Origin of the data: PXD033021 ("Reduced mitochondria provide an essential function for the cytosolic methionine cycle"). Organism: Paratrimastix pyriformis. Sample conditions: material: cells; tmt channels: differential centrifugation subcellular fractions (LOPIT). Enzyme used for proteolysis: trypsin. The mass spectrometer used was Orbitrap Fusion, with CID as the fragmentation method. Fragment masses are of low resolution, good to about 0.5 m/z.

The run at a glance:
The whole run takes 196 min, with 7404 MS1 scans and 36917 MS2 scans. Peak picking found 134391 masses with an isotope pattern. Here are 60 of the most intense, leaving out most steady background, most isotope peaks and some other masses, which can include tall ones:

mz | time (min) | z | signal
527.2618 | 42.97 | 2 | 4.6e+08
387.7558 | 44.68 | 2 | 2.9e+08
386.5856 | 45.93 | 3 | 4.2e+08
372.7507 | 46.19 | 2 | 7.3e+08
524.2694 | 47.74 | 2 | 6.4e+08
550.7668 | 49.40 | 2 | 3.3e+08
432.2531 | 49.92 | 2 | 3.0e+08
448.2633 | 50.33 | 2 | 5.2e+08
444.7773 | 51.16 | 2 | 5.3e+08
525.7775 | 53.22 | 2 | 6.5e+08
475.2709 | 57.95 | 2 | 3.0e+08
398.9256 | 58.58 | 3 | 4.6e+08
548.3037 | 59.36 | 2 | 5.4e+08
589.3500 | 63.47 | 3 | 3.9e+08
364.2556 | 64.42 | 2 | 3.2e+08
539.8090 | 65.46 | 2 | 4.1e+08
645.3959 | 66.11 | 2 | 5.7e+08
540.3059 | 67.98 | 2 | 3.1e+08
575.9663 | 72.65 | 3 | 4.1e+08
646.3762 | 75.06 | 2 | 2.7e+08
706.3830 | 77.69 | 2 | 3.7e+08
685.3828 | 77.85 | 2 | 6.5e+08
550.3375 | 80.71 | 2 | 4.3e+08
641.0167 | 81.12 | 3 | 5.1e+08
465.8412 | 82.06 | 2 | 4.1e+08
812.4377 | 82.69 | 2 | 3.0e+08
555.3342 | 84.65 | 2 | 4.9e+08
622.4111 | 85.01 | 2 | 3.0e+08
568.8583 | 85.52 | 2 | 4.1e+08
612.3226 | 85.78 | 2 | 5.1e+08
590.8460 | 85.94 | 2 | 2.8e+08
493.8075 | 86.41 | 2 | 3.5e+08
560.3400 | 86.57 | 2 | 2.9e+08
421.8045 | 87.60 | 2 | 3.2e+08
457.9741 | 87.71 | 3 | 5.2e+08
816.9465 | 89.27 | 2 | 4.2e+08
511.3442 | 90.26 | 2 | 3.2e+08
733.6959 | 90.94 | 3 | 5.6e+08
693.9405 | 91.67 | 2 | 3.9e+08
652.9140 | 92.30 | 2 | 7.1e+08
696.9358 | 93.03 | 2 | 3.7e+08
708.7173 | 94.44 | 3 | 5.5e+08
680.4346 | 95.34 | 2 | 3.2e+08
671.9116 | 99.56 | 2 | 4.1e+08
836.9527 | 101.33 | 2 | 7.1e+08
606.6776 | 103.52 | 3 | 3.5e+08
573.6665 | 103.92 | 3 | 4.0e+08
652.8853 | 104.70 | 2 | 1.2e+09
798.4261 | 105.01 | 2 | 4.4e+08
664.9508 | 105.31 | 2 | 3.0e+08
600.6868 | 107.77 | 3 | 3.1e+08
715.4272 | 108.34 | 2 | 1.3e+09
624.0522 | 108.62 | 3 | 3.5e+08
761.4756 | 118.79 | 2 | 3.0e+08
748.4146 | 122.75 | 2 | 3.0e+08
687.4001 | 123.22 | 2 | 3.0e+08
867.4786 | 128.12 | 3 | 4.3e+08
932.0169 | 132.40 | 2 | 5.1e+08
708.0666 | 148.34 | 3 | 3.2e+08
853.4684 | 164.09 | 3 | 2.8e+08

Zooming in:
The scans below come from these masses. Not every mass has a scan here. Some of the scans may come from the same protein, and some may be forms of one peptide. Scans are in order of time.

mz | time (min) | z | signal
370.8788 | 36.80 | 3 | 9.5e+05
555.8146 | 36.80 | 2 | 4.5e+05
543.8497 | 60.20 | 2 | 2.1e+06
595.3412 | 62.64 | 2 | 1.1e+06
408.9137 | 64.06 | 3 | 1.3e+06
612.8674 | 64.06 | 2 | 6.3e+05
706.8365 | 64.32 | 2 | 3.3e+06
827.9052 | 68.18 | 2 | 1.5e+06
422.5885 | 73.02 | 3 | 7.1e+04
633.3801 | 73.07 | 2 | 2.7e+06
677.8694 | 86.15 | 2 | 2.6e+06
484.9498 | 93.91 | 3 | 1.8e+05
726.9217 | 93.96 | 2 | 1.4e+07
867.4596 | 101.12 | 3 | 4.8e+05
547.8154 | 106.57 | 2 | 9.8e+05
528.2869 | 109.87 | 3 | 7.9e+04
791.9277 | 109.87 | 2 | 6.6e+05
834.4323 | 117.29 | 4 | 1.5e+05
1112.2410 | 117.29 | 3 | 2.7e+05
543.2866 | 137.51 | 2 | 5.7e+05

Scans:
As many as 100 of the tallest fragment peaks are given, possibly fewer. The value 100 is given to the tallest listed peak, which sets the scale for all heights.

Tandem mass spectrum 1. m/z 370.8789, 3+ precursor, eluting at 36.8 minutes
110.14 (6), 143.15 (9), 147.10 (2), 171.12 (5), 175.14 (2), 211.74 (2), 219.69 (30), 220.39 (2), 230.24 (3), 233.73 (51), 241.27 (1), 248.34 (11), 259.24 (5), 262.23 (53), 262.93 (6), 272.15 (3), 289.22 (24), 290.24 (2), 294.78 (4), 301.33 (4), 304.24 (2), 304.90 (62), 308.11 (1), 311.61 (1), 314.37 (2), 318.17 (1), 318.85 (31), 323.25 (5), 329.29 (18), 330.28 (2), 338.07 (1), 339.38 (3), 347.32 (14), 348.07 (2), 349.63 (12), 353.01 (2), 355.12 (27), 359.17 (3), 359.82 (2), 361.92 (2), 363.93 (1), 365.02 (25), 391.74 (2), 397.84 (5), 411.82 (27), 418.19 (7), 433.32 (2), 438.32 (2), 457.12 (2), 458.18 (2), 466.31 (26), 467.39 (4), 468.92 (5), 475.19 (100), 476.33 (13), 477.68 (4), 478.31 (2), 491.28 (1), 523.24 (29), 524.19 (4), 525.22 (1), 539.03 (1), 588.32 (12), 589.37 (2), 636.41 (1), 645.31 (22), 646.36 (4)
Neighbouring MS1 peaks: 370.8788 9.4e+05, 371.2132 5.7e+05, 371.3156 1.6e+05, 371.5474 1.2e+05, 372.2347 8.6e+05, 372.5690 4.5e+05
What it could be:
- (tmt)-VHGLGENR | 0.99
Protein: HECT E3 ubiquitin ligase (PAPYR_1323, A0ABQ8UTH5)
Ions assigned: imm(H) at 110.14 | y1 at 175.14 | b2^2+ at 233.73 | b3^2+ at 262.23 | y2-NH3 at 272.15 | y2 at 289.22 | y5^2+ at 294.78 | a1 at 301.33 | b4^2+ at 318.85 | y6^2+ at 323.25 | b1 at 329.29 | b5^2+ at 347.32 | precursor-H2O^3+ at 365.02 | y7^2+ at 391.74 | b6^2+ at 411.82 | y3 at 418.19 | a2 at 438.32 | b2 at 466.31 | b2 M+1 at 467.39 | b7^2+ at 468.92 | y4 at 475.19 | y4 M+1 at 476.33 | b3 at 523.24 | b3 M+1 at 524.19 | y5 at 588.32 | y5 M+1 at 589.37 | b4 at 636.41 | y6 at 645.31 | y6 M+1 at 646.36

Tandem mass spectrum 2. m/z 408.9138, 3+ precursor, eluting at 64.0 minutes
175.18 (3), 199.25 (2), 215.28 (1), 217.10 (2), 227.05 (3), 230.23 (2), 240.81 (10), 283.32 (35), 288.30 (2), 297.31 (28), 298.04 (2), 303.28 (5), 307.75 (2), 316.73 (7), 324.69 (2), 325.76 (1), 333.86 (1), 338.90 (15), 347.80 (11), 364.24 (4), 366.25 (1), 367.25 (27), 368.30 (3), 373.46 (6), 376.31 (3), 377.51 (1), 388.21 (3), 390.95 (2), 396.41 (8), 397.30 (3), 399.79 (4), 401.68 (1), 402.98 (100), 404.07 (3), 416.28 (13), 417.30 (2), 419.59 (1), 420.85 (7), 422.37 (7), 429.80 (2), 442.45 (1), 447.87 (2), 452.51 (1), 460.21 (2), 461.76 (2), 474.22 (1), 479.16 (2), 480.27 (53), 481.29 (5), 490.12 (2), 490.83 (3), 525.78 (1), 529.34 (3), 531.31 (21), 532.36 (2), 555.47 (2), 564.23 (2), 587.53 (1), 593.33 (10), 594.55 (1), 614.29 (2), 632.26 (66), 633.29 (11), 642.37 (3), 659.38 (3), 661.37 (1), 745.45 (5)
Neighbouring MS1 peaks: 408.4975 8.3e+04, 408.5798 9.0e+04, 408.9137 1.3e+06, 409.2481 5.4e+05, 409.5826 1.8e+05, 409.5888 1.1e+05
What it could be:
- (tmt)-HLLTDLQR | 0.99
Protein: Ribosome biogenesis protein BRX1 (PAPYR_2940, A0ABQ8USL6)
Ions assigned: y1 at 175.18 | b2^2+ at 240.81 | b3^2+ at 297.31 | y2 at 303.28 | y5^2+ at 316.73 | b4-H2O^2+ at 338.90 | b4^2+ at 347.80 | b1 at 367.25 | b1 M+1 at 368.30 | y6^2+ at 373.46 | b5-H2O^2+ at 396.41 | precursor-H2O^3+ at 402.98 | y3 at 416.28 | y3 M+1 at 417.30 | b6^2+ at 461.76 | b2 at 480.27 | b2 M+1 at 481.29 | y4 at 531.31 | y4 M+1 at 532.36 | b3 at 593.33 | y5 at 632.26 | y5 M+1 at 633.29 | y6 at 745.45

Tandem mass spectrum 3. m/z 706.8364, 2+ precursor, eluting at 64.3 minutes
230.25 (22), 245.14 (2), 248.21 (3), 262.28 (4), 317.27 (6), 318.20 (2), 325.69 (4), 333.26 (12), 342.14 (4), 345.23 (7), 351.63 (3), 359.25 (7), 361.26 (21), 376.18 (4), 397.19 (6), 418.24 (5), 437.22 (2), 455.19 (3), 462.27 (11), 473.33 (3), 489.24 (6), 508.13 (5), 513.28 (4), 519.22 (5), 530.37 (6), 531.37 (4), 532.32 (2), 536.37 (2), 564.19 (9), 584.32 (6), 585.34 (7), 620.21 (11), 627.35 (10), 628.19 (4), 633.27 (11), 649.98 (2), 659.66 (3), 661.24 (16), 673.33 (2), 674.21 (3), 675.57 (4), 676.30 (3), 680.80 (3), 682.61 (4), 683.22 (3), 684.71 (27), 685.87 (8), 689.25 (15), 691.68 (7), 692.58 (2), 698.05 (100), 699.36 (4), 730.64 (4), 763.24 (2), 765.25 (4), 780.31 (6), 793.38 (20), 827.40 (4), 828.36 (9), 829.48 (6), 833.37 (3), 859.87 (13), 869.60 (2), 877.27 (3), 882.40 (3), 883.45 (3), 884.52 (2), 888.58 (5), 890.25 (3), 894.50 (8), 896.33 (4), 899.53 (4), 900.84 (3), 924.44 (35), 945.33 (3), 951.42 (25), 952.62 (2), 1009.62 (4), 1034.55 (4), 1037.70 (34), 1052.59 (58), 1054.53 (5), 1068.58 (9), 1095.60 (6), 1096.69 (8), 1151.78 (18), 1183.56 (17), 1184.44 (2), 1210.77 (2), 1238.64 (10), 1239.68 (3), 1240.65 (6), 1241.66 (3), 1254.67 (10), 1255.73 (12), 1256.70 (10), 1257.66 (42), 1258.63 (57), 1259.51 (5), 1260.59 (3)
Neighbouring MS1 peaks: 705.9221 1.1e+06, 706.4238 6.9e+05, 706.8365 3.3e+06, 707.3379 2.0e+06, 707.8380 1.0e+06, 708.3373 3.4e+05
What it could be:
- (tmt)-MTGNC(cam)MLNSR | 0.99
Protein: Ribosome biogenesis protein BRX1 (PAPYR_2940, A0ABQ8USL6)
Ions assigned: y2-NH3 at 245.14 | y2 at 262.28 | a1 at 333.26 | y3-NH3 at 359.25 | b1 at 361.26 | y3 at 376.18 | b2 at 462.27 | y4 at 489.24 | b4 at 633.27 | precursor-H2O^2+ at 698.05 | y6 at 780.31 | b5 at 793.38 | y7 at 894.50 | b6 at 924.44 | y8 at 951.42 | y9-H2O at 1034.55 | b7 at 1037.70 | y9 at 1052.59 | b9 at 1238.64 | b9 M+1 at 1239.68

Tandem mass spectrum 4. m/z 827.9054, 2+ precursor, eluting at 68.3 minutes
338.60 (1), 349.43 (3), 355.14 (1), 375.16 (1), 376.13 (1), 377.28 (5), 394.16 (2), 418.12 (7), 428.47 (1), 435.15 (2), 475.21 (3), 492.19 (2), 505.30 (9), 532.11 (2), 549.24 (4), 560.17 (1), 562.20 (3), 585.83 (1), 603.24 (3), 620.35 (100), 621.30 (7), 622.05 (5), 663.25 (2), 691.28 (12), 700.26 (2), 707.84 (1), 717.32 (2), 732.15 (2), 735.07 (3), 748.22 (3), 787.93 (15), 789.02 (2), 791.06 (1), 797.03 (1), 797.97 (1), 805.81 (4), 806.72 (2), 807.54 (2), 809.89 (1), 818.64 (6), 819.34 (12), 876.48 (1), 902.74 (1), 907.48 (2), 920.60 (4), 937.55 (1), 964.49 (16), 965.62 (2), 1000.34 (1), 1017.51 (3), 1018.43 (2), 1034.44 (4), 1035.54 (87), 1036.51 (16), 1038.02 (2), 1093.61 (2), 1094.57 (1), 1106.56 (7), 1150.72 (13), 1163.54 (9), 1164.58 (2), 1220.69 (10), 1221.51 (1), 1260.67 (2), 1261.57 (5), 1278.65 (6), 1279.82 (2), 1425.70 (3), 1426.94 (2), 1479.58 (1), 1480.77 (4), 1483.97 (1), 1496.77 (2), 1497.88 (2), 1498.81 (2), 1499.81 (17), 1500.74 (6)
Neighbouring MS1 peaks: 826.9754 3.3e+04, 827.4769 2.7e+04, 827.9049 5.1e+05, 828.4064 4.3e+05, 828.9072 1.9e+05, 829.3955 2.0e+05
What it could be:
- (tmt)-FQGEGATDAGGPYR | 0.99
Protein: HECT E3 ubiquitin ligase (PAPYR_1323, A0ABQ8UTH5)
Ions assigned: a1 at 349.43 | b1 at 377.28 | y3 at 435.15 | y4-NH3 at 475.21 | b2 at 505.30 | y5 at 549.24 | y6-NH3 at 603.24 | y6 at 620.35 | y6 M+1 at 621.30 | b4 at 691.28 | b7 at 920.60 | y10 at 964.49 | y10 M+1 at 965.62 | b8-H2O at 1017.51 | b8 at 1035.54 | b8 M+1 at 1036.51 | y11 at 1093.61 | y11 M+1 at 1094.57 | b9 at 1106.56 | y12 at 1150.72 | b10 at 1163.54 | b10 M+1 at 1164.58 | b11 at 1220.69 | b11 M+1 at 1221.51 | y13-H2O at 1260.67 | y13-NH3 at 1261.57 | y13 at 1278.65 | y13 M+1 at 1279.82 | b13 at 1480.77

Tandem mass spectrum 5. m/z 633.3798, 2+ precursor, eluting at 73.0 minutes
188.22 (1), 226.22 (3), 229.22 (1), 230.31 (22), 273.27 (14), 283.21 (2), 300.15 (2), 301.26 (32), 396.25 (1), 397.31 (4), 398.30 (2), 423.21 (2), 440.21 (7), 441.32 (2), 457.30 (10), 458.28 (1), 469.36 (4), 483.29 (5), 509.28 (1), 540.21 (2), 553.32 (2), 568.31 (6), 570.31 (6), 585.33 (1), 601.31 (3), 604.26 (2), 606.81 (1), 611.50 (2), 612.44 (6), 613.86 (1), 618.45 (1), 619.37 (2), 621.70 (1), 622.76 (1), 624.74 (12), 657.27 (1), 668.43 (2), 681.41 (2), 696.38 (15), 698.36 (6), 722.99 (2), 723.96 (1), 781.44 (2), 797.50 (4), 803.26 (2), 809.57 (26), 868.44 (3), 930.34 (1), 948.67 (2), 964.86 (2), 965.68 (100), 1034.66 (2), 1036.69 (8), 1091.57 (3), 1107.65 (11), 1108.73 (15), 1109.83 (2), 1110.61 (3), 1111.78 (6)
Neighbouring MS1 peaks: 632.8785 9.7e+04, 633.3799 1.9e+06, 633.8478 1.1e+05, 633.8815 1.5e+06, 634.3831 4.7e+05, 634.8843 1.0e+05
What it could be:
- (tmt)-APAVQLPQGR | 0.99
Protein: CEP76/DRC7 peptidase-like domain-containing protein (PAPYR_9500, A0ABQ8UD07)
Ions assigned: a1 at 273.27 | b1 at 301.26 | y4-NH3 at 440.21 | y4 at 457.30 | y4 M+1 at 458.28 | b3 at 469.36 | y9^2+ at 483.29 | y5-NH3 at 553.32 | b4 at 568.31 | y5 at 570.31 | precursor-H2O^2+ at 624.74 | y6-NH3 at 681.41 | b5 at 696.38 | y6 at 698.36 | y7 at 797.50 | b6 at 809.57 | y8 at 868.44 | y9 at 965.68 | b8 at 1034.66 | b9 at 1091.57

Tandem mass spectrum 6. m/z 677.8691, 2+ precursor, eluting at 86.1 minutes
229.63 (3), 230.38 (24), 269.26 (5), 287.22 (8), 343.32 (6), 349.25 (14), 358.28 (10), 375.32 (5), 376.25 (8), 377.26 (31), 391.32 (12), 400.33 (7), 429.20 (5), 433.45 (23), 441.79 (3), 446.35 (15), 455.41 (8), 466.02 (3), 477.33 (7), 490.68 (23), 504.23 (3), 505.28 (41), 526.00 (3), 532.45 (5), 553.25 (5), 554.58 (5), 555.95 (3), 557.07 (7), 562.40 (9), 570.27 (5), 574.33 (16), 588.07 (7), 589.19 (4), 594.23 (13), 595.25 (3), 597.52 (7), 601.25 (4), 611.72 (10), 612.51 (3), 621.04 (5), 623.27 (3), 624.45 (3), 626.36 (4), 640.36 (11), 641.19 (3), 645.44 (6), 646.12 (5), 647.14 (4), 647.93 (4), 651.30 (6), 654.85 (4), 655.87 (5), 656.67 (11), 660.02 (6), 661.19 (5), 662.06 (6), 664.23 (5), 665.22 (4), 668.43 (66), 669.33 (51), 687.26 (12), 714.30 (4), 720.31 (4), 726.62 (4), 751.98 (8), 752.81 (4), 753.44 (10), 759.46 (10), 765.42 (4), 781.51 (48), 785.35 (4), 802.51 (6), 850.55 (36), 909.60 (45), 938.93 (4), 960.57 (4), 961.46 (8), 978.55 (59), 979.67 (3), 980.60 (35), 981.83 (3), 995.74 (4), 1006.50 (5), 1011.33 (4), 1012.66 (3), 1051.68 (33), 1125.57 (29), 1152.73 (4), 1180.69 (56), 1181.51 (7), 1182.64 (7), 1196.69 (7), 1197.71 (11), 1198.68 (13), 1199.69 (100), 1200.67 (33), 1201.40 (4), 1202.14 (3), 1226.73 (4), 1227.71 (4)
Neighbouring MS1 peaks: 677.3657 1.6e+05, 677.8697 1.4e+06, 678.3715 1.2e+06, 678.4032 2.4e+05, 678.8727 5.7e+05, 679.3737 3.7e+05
What it could be:
- (tmt)-FQYIQAAER | 0.99
Protein: HECT E3 ubiquitin ligase (PAPYR_1323, A0ABQ8UTH5)
Ions assigned: y2-NH3 at 287.22 | a1 at 349.25 | y3-NH3 at 358.28 | y3 at 375.32 | b1 at 377.26 | y4 at 446.35 | a2 at 477.33 | b2 at 505.28 | y5 at 574.33 | a3 at 640.36 | b3-NH3 at 651.30 | b3 at 668.43 | b4 at 781.51 | y7 at 850.55 | b5 at 909.60 | y8-H2O at 960.57 | y8-NH3 at 961.46 | y8 at 978.55 | y8 M+1 at 979.67 | b6 at 980.60 | b7 at 1051.68 | b8 at 1180.69 | b8 M+1 at 1181.51

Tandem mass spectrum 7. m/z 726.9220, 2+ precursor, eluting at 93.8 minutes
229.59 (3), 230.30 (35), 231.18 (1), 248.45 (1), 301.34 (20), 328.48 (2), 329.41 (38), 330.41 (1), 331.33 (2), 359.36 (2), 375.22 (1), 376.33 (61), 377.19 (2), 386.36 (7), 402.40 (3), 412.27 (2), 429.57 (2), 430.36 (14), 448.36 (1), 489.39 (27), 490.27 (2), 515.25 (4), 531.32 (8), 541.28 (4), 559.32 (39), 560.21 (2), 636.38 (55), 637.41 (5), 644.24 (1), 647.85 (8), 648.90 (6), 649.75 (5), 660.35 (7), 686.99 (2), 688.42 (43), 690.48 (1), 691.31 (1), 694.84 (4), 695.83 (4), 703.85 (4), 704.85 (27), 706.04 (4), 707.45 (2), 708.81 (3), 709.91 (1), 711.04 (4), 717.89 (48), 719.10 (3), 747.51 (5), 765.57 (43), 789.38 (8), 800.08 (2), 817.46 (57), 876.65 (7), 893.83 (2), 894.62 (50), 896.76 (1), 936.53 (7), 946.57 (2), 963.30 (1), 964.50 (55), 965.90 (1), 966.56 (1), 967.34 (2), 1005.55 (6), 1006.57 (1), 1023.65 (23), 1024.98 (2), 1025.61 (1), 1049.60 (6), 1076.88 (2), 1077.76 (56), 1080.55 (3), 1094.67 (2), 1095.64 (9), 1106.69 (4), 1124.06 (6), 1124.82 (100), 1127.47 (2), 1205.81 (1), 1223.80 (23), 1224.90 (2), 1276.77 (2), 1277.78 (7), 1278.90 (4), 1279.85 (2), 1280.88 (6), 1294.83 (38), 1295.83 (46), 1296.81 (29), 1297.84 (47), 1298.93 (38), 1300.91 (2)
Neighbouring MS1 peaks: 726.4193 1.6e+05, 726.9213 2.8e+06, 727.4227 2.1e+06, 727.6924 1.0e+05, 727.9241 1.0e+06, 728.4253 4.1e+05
What it could be:
- (tmt)-VTEEEFIK(tmt) | 0.99
Protein: HECT E3 ubiquitin ligase (PAPYR_1323, A0ABQ8UTH5)
Ions assigned: a1 at 301.34 | b1 at 329.41 | y1 at 376.33 | y1 M+1 at 377.19 | a2 at 402.40 | b2 at 430.36 | y2 at 489.39 | y2 M+1 at 490.27 | a3 at 531.32 | b3-H2O at 541.28 | b3 at 559.32 | b3 M+1 at 560.21 | y3 at 636.38 | y3 M+1 at 637.41 | a4 at 660.35 | b4 at 688.42 | precursor-H2O^2+ at 717.89 | y4-H2O at 747.51 | y4 at 765.57 | a5 at 789.38 | b5 at 817.46 | y5-H2O at 876.65 | y5 at 894.62 | a6 at 936.53 | b6 at 964.50 | y6-H2O at 1005.55 | y6 at 1023.65 | a7 at 1049.60 | b7 at 1077.76 | y7-H2O at 1106.69 | y7 at 1124.82

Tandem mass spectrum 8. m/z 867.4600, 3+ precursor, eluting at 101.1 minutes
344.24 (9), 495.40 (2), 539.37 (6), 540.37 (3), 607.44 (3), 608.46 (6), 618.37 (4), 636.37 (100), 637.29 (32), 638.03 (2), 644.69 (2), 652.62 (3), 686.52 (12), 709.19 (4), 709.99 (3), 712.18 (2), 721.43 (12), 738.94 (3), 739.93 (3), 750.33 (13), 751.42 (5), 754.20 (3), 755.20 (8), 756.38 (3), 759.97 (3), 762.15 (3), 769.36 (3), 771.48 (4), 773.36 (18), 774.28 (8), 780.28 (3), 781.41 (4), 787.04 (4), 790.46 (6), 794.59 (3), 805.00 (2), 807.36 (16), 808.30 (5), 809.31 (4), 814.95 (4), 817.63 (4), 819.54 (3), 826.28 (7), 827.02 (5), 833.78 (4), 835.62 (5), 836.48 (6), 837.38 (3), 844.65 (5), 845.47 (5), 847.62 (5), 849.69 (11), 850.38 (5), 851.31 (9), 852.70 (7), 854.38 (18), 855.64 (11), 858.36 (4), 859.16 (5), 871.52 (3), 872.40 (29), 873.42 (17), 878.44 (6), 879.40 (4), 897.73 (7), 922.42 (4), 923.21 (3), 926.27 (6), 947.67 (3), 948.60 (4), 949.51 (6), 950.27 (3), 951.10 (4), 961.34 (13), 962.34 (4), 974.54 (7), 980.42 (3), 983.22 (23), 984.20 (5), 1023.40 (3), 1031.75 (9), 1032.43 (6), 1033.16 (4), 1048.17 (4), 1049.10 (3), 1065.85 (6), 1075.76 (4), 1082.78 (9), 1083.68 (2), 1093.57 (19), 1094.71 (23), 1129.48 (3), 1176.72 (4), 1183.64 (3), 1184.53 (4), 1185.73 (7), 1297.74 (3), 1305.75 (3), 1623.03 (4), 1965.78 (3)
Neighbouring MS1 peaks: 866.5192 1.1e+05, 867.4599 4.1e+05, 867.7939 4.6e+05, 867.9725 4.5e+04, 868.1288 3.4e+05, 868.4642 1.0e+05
What it could be:
- (tmt)-NPGSTSVPLTGGPADAAAGNPPPLGR | 0.99
Protein: CEP76/DRC7 peptidase-like domain-containing protein (PAPYR_9500, A0ABQ8UD07)
Ions assigned: b1 at 344.24 | y5 at 539.37 | y5 M+1 at 540.37 | y6-H2O at 618.37 | y6 at 636.37 | y6 M+1 at 637.29 | b5 at 686.52 | y7 at 750.33 | y7 M+1 at 751.42 | b6-H2O at 755.20 | y17^2+ at 759.97 | b6 at 773.36 | b6 M+1 at 774.28 | y8 at 807.36 | y8 M+1 at 808.30 | b7-H2O at 854.38 | b7 at 872.40 | b7 M+1 at 873.42 | y9 at 878.44 | y9 M+1 at 879.40 | y10 at 949.51 | b20^2+ at 983.22 | b21^2+ at 1031.75 | b9 at 1082.78 | b9 M+1 at 1083.68 | b10 at 1183.64 | b12 at 1297.74

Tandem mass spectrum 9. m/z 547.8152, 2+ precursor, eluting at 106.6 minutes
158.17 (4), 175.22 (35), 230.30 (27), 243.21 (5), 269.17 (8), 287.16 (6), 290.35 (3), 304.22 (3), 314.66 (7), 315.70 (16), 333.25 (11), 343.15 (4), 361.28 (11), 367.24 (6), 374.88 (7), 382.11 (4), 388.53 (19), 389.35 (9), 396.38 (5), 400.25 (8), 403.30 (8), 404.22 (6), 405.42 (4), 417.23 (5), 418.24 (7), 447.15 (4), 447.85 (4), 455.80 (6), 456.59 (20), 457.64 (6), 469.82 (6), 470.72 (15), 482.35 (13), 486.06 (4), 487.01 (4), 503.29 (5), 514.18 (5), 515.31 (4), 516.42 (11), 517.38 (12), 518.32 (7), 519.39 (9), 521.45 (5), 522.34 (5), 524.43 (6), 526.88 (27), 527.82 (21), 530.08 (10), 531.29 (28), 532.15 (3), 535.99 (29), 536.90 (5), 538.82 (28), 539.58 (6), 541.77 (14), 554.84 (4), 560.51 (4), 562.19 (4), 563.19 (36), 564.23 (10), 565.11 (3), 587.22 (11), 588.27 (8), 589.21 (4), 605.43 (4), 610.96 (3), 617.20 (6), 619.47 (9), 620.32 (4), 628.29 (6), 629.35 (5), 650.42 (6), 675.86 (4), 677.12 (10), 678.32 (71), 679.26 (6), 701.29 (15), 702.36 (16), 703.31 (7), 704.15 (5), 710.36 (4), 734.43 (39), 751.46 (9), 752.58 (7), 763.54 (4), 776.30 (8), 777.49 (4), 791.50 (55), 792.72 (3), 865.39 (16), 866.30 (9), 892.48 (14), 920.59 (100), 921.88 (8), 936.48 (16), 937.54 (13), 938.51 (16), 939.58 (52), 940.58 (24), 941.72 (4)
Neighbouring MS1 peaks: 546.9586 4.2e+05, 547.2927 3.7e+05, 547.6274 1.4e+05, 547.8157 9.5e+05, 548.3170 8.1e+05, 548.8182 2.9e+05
What it could be:
- (tmt)-MGLFLER | 0.85
Protein: THO complex subunitTHOC2 C-terminal domain-containing protein (PAPYR_12303, A0ABQ8U8X3)
Ions assigned: y1-NH3 at 158.17 | y1 at 175.22 | y2-NH3 at 287.16 | y2 at 304.22 | a1 at 333.25 | b1 at 361.28 | y3 at 417.23 | b2 at 418.24 | a3 at 503.29 | b3 at 531.29 | b3 M+1 at 532.15 | precursor-H2O^2+ at 538.82 | b4 at 678.32 | b4 M+1 at 679.26 | y6 at 734.43 | b5 at 791.50 | b6 at 920.59

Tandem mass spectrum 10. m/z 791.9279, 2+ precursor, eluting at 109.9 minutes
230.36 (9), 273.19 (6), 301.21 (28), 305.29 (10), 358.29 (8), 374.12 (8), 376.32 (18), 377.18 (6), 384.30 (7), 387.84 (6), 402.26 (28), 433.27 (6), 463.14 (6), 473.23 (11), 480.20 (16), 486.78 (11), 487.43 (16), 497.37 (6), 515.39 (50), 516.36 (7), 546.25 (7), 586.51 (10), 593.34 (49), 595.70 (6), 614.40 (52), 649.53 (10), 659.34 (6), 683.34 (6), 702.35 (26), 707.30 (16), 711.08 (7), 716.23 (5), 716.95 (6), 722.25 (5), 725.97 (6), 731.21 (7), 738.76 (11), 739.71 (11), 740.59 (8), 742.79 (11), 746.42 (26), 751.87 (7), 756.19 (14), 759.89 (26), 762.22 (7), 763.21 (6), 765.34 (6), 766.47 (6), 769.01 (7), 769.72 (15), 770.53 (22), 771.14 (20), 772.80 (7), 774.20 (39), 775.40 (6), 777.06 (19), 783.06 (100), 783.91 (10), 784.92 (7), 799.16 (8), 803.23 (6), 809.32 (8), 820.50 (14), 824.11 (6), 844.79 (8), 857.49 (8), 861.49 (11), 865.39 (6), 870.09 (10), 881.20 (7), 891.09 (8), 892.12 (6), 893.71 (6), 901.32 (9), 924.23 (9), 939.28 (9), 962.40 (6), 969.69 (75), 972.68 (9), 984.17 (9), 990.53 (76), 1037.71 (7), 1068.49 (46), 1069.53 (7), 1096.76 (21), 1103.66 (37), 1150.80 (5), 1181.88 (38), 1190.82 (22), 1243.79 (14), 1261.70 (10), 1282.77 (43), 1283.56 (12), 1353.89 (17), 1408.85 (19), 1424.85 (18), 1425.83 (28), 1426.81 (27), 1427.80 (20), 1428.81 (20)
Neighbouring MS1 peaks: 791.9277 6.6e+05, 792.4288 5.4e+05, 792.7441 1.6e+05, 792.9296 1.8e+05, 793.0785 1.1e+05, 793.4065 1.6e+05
What it could be:
- (tmt)-ATLVC(cam)SEISAFR | 0.99
Protein: RNA-binding protein 25 (PAPYR_11312, A0ABQ8U8Z2)
Ions assigned: a1 at 273.19 | b1 at 301.21 | b2-H2O at 384.30 | b2 at 402.26 | y4 at 480.20 | a3 at 487.43 | b3-H2O at 497.37 | b3 at 515.39 | b3 M+1 at 516.36 | a4 at 586.51 | y5 at 593.34 | b4 at 614.40 | a5 at 746.42 | precursor-H2O^2+ at 783.06 | b6 at 861.49 | y8 at 969.69 | b7 at 990.53 | y9 at 1068.49 | y9 M+1 at 1069.53 | b8 at 1103.66 | b10 at 1261.70 | y11 at 1282.77 | b11 at 1408.85

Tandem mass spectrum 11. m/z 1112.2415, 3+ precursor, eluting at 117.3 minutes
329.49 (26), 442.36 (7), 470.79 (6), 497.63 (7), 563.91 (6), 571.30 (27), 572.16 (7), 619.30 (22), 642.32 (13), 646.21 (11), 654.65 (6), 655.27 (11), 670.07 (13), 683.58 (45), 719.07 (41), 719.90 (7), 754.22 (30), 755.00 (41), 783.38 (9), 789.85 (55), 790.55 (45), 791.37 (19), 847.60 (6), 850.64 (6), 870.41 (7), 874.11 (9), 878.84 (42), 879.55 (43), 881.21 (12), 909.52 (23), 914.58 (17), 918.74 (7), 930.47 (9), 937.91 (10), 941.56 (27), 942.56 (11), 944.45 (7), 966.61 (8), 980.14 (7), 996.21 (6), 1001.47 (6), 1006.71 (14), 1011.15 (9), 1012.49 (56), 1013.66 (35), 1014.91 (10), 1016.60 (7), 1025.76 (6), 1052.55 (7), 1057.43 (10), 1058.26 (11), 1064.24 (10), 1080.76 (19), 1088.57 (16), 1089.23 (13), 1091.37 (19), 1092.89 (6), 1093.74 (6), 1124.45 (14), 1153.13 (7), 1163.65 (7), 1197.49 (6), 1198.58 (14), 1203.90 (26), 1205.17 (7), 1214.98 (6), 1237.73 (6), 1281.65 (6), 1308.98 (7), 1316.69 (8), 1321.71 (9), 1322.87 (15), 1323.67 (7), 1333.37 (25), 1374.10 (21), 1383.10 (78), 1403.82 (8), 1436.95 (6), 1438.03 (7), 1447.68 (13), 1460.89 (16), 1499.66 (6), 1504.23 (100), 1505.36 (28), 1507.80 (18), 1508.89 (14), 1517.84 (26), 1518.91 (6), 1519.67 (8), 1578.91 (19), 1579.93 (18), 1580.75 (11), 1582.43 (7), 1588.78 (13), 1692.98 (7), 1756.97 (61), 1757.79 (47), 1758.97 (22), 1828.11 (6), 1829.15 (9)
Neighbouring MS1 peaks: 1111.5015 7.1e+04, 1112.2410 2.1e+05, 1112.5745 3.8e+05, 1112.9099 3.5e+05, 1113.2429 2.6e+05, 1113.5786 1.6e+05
What it could be:
- (tmt)-HFQIADAPQAGAAAPAAGGSLDGTM(ox)LVEIGPR | 0.99
Protein: Ribosome biogenesis protein BRX1 (PAPYR_2940, A0ABQ8USL6)
Ions assigned: y3 at 329.49 | y4 at 442.36 | y5 at 571.30 | y5 M+1 at 572.16 | b9^2+ at 619.30 | b3 at 642.32 | b10^2+ at 655.27 | b11^2+ at 683.58 | b12^2+ at 719.07 | y7 at 783.38 | b14^2+ at 789.85 | b16^2+ at 874.11 | y18^2+ at 878.84 | b17^2+ at 909.52 | y19^2+ at 914.58 | y8 at 930.47 | b18^2+ at 937.91 | b6 at 941.56 | b6 M+1 at 942.56 | b19^2+ at 966.61 | b7 at 1012.49 | b7 M+1 at 1013.66 | y10 at 1088.57 | b22^2+ at 1124.45 | b9 at 1237.73 | y28-H2O^2+ at 1281.65 | b10 at 1308.98 | y12 at 1316.69 | b26^2+ at 1333.37 | b27-H2O^2+ or b27-NH3^2+ at 1374.10 | b27^2+ at 1383.10 | y13 at 1403.82 | b12 at 1436.95 | b28^2+ at 1447.68 | y14 at 1460.89 | b29^2+ at 1504.23 | b13 at 1507.80 | b13 M+1 at 1508.89 | y15 at 1517.84 | y15 M+1 at 1518.91 | b14 at 1578.91 | b14 M+1 at 1579.93 | y16 at 1588.78 | y18 at 1756.97 | y18 M+1 at 1757.79 | y19 at 1828.11 | y19 M+1 at 1829.15

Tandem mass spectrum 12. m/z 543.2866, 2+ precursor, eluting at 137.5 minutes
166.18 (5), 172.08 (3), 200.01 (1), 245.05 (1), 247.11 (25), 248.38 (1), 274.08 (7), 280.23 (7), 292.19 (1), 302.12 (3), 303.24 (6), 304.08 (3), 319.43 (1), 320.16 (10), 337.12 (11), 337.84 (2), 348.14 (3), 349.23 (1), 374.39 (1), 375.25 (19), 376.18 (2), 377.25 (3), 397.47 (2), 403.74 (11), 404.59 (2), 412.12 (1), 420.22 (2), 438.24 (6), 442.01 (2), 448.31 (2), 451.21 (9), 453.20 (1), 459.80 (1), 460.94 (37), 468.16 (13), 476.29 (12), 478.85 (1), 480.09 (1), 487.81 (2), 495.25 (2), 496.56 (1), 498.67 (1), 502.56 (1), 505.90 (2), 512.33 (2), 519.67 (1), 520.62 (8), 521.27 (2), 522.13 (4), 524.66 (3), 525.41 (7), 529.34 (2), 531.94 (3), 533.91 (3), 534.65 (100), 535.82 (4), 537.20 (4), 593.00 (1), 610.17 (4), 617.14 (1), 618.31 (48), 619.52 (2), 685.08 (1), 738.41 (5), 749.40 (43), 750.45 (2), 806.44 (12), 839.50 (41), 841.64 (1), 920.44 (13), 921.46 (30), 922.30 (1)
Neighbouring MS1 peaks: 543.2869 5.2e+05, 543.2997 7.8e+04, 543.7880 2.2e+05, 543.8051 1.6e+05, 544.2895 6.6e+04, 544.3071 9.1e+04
What it could be:
- (tmt)-FVAAMGNF | 0.99
Protein: HECT E3 ubiquitin ligase (PAPYR_1323, A0ABQ8UTH5)
Ions assigned: y1 at 166.18 | y2 at 280.23 | y3-NH3 at 320.16 | y3 at 337.12 | b1 at 377.25 | y4-NH3 at 451.21 | y4 at 468.16 | b2 at 476.29 | y5-H2O at 521.27 | y5-NH3 at 522.13 | precursor-H2O^2+ at 534.65 | y6 at 610.17 | b4 at 618.31 | b5 at 749.40 | b5 M+1 at 750.45 | b6 at 806.44 | b7 at 920.44

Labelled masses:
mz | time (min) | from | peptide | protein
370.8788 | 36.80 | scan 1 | (tmt)-VHGLGENR | HECT E3 ubiquitin ligase (A0ABQ8UTH5)
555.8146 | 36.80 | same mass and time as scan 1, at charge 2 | (tmt)-VHGLGENR | HECT E3 ubiquitin ligase (A0ABQ8UTH5)
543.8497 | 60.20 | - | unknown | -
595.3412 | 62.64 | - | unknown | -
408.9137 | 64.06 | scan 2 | (tmt)-HLLTDLQR | Ribosome biogenesis protein BRX1 (A0ABQ8USL6)
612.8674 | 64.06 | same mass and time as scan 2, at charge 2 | (tmt)-HLLTDLQR | Ribosome biogenesis protein BRX1 (A0ABQ8USL6)
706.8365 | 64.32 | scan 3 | (tmt)-MTGNC(cam)MLNSR | Ribosome biogenesis protein BRX1 (A0ABQ8USL6)
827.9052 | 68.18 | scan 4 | (tmt)-FQGEGATDAGGPYR | HECT E3 ubiquitin ligase (A0ABQ8UTH5)
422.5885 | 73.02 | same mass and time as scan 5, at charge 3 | (tmt)-APAVQLPQGR | CEP76/DRC7 peptidase-like domain-containing protein (A0ABQ8UD07)
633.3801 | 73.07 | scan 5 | (tmt)-APAVQLPQGR | CEP76/DRC7 peptidase-like domain-containing protein (A0ABQ8UD07)
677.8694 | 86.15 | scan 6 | (tmt)-FQYIQAAER | HECT E3 ubiquitin ligase (A0ABQ8UTH5)
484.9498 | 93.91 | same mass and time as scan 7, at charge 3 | (tmt)-VTEEEFIK(tmt) | HECT E3 ubiquitin ligase (A0ABQ8UTH5)
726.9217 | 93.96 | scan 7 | (tmt)-VTEEEFIK(tmt) | HECT E3 ubiquitin ligase (A0ABQ8UTH5)
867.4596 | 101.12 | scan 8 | (tmt)-NPGSTSVPLTGGPADAAAGNPPPLGR | CEP76/DRC7 peptidase-like domain-containing protein (A0ABQ8UD07)
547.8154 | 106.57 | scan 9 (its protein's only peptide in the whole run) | (tmt)-MGLFLER | THO complex subunitTHOC2 C-terminal domain-containing protein (A0ABQ8U8X3) (rests on one peptide)
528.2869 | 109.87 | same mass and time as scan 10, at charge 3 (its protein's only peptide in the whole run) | (tmt)-ATLVC(cam)SEISAFR | RNA-binding protein 25 (A0ABQ8U8Z2) (rests on one peptide)
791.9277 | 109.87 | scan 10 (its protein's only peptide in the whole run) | (tmt)-ATLVC(cam)SEISAFR | RNA-binding protein 25 (A0ABQ8U8Z2) (rests on one peptide)
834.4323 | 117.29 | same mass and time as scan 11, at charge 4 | (tmt)-HFQIADAPQAGAAAPAAGGSLDGTM(ox)LVEIGPR | Ribosome biogenesis protein BRX1 (A0ABQ8USL6)
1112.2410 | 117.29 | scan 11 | (tmt)-HFQIADAPQAGAAAPAAGGSLDGTM(ox)LVEIGPR | Ribosome biogenesis protein BRX1 (A0ABQ8USL6)
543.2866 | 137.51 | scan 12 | (tmt)-FVAAMGNF | HECT E3 ubiquitin ligase (A0ABQ8UTH5)

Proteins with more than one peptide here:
- Scans 1, 4, 6, 7 and 12: 5 peptides of HECT E3 ubiquitin ligase (PAPYR_1323, A0ABQ8UTH5). These scans cover residues 4453-4466, 4497-4504, 4631-4639, 4916-4923 and 4983-4990 of its 5162 residues.
- Scans 2, 3 and 11: 3 peptides of Ribosome biogenesis protein BRX1 (PAPYR_2940, A0ABQ8USL6). These scans cover residues 23-30, 101-110 and 166-197 of its 290 residues.
- Scans 5 and 8: 2 peptides of CEP76/DRC7 peptidase-like domain-containing protein (PAPYR_9500, A0ABQ8UD07). These scans cover residues 254-279 and 286-295 of its 464 residues.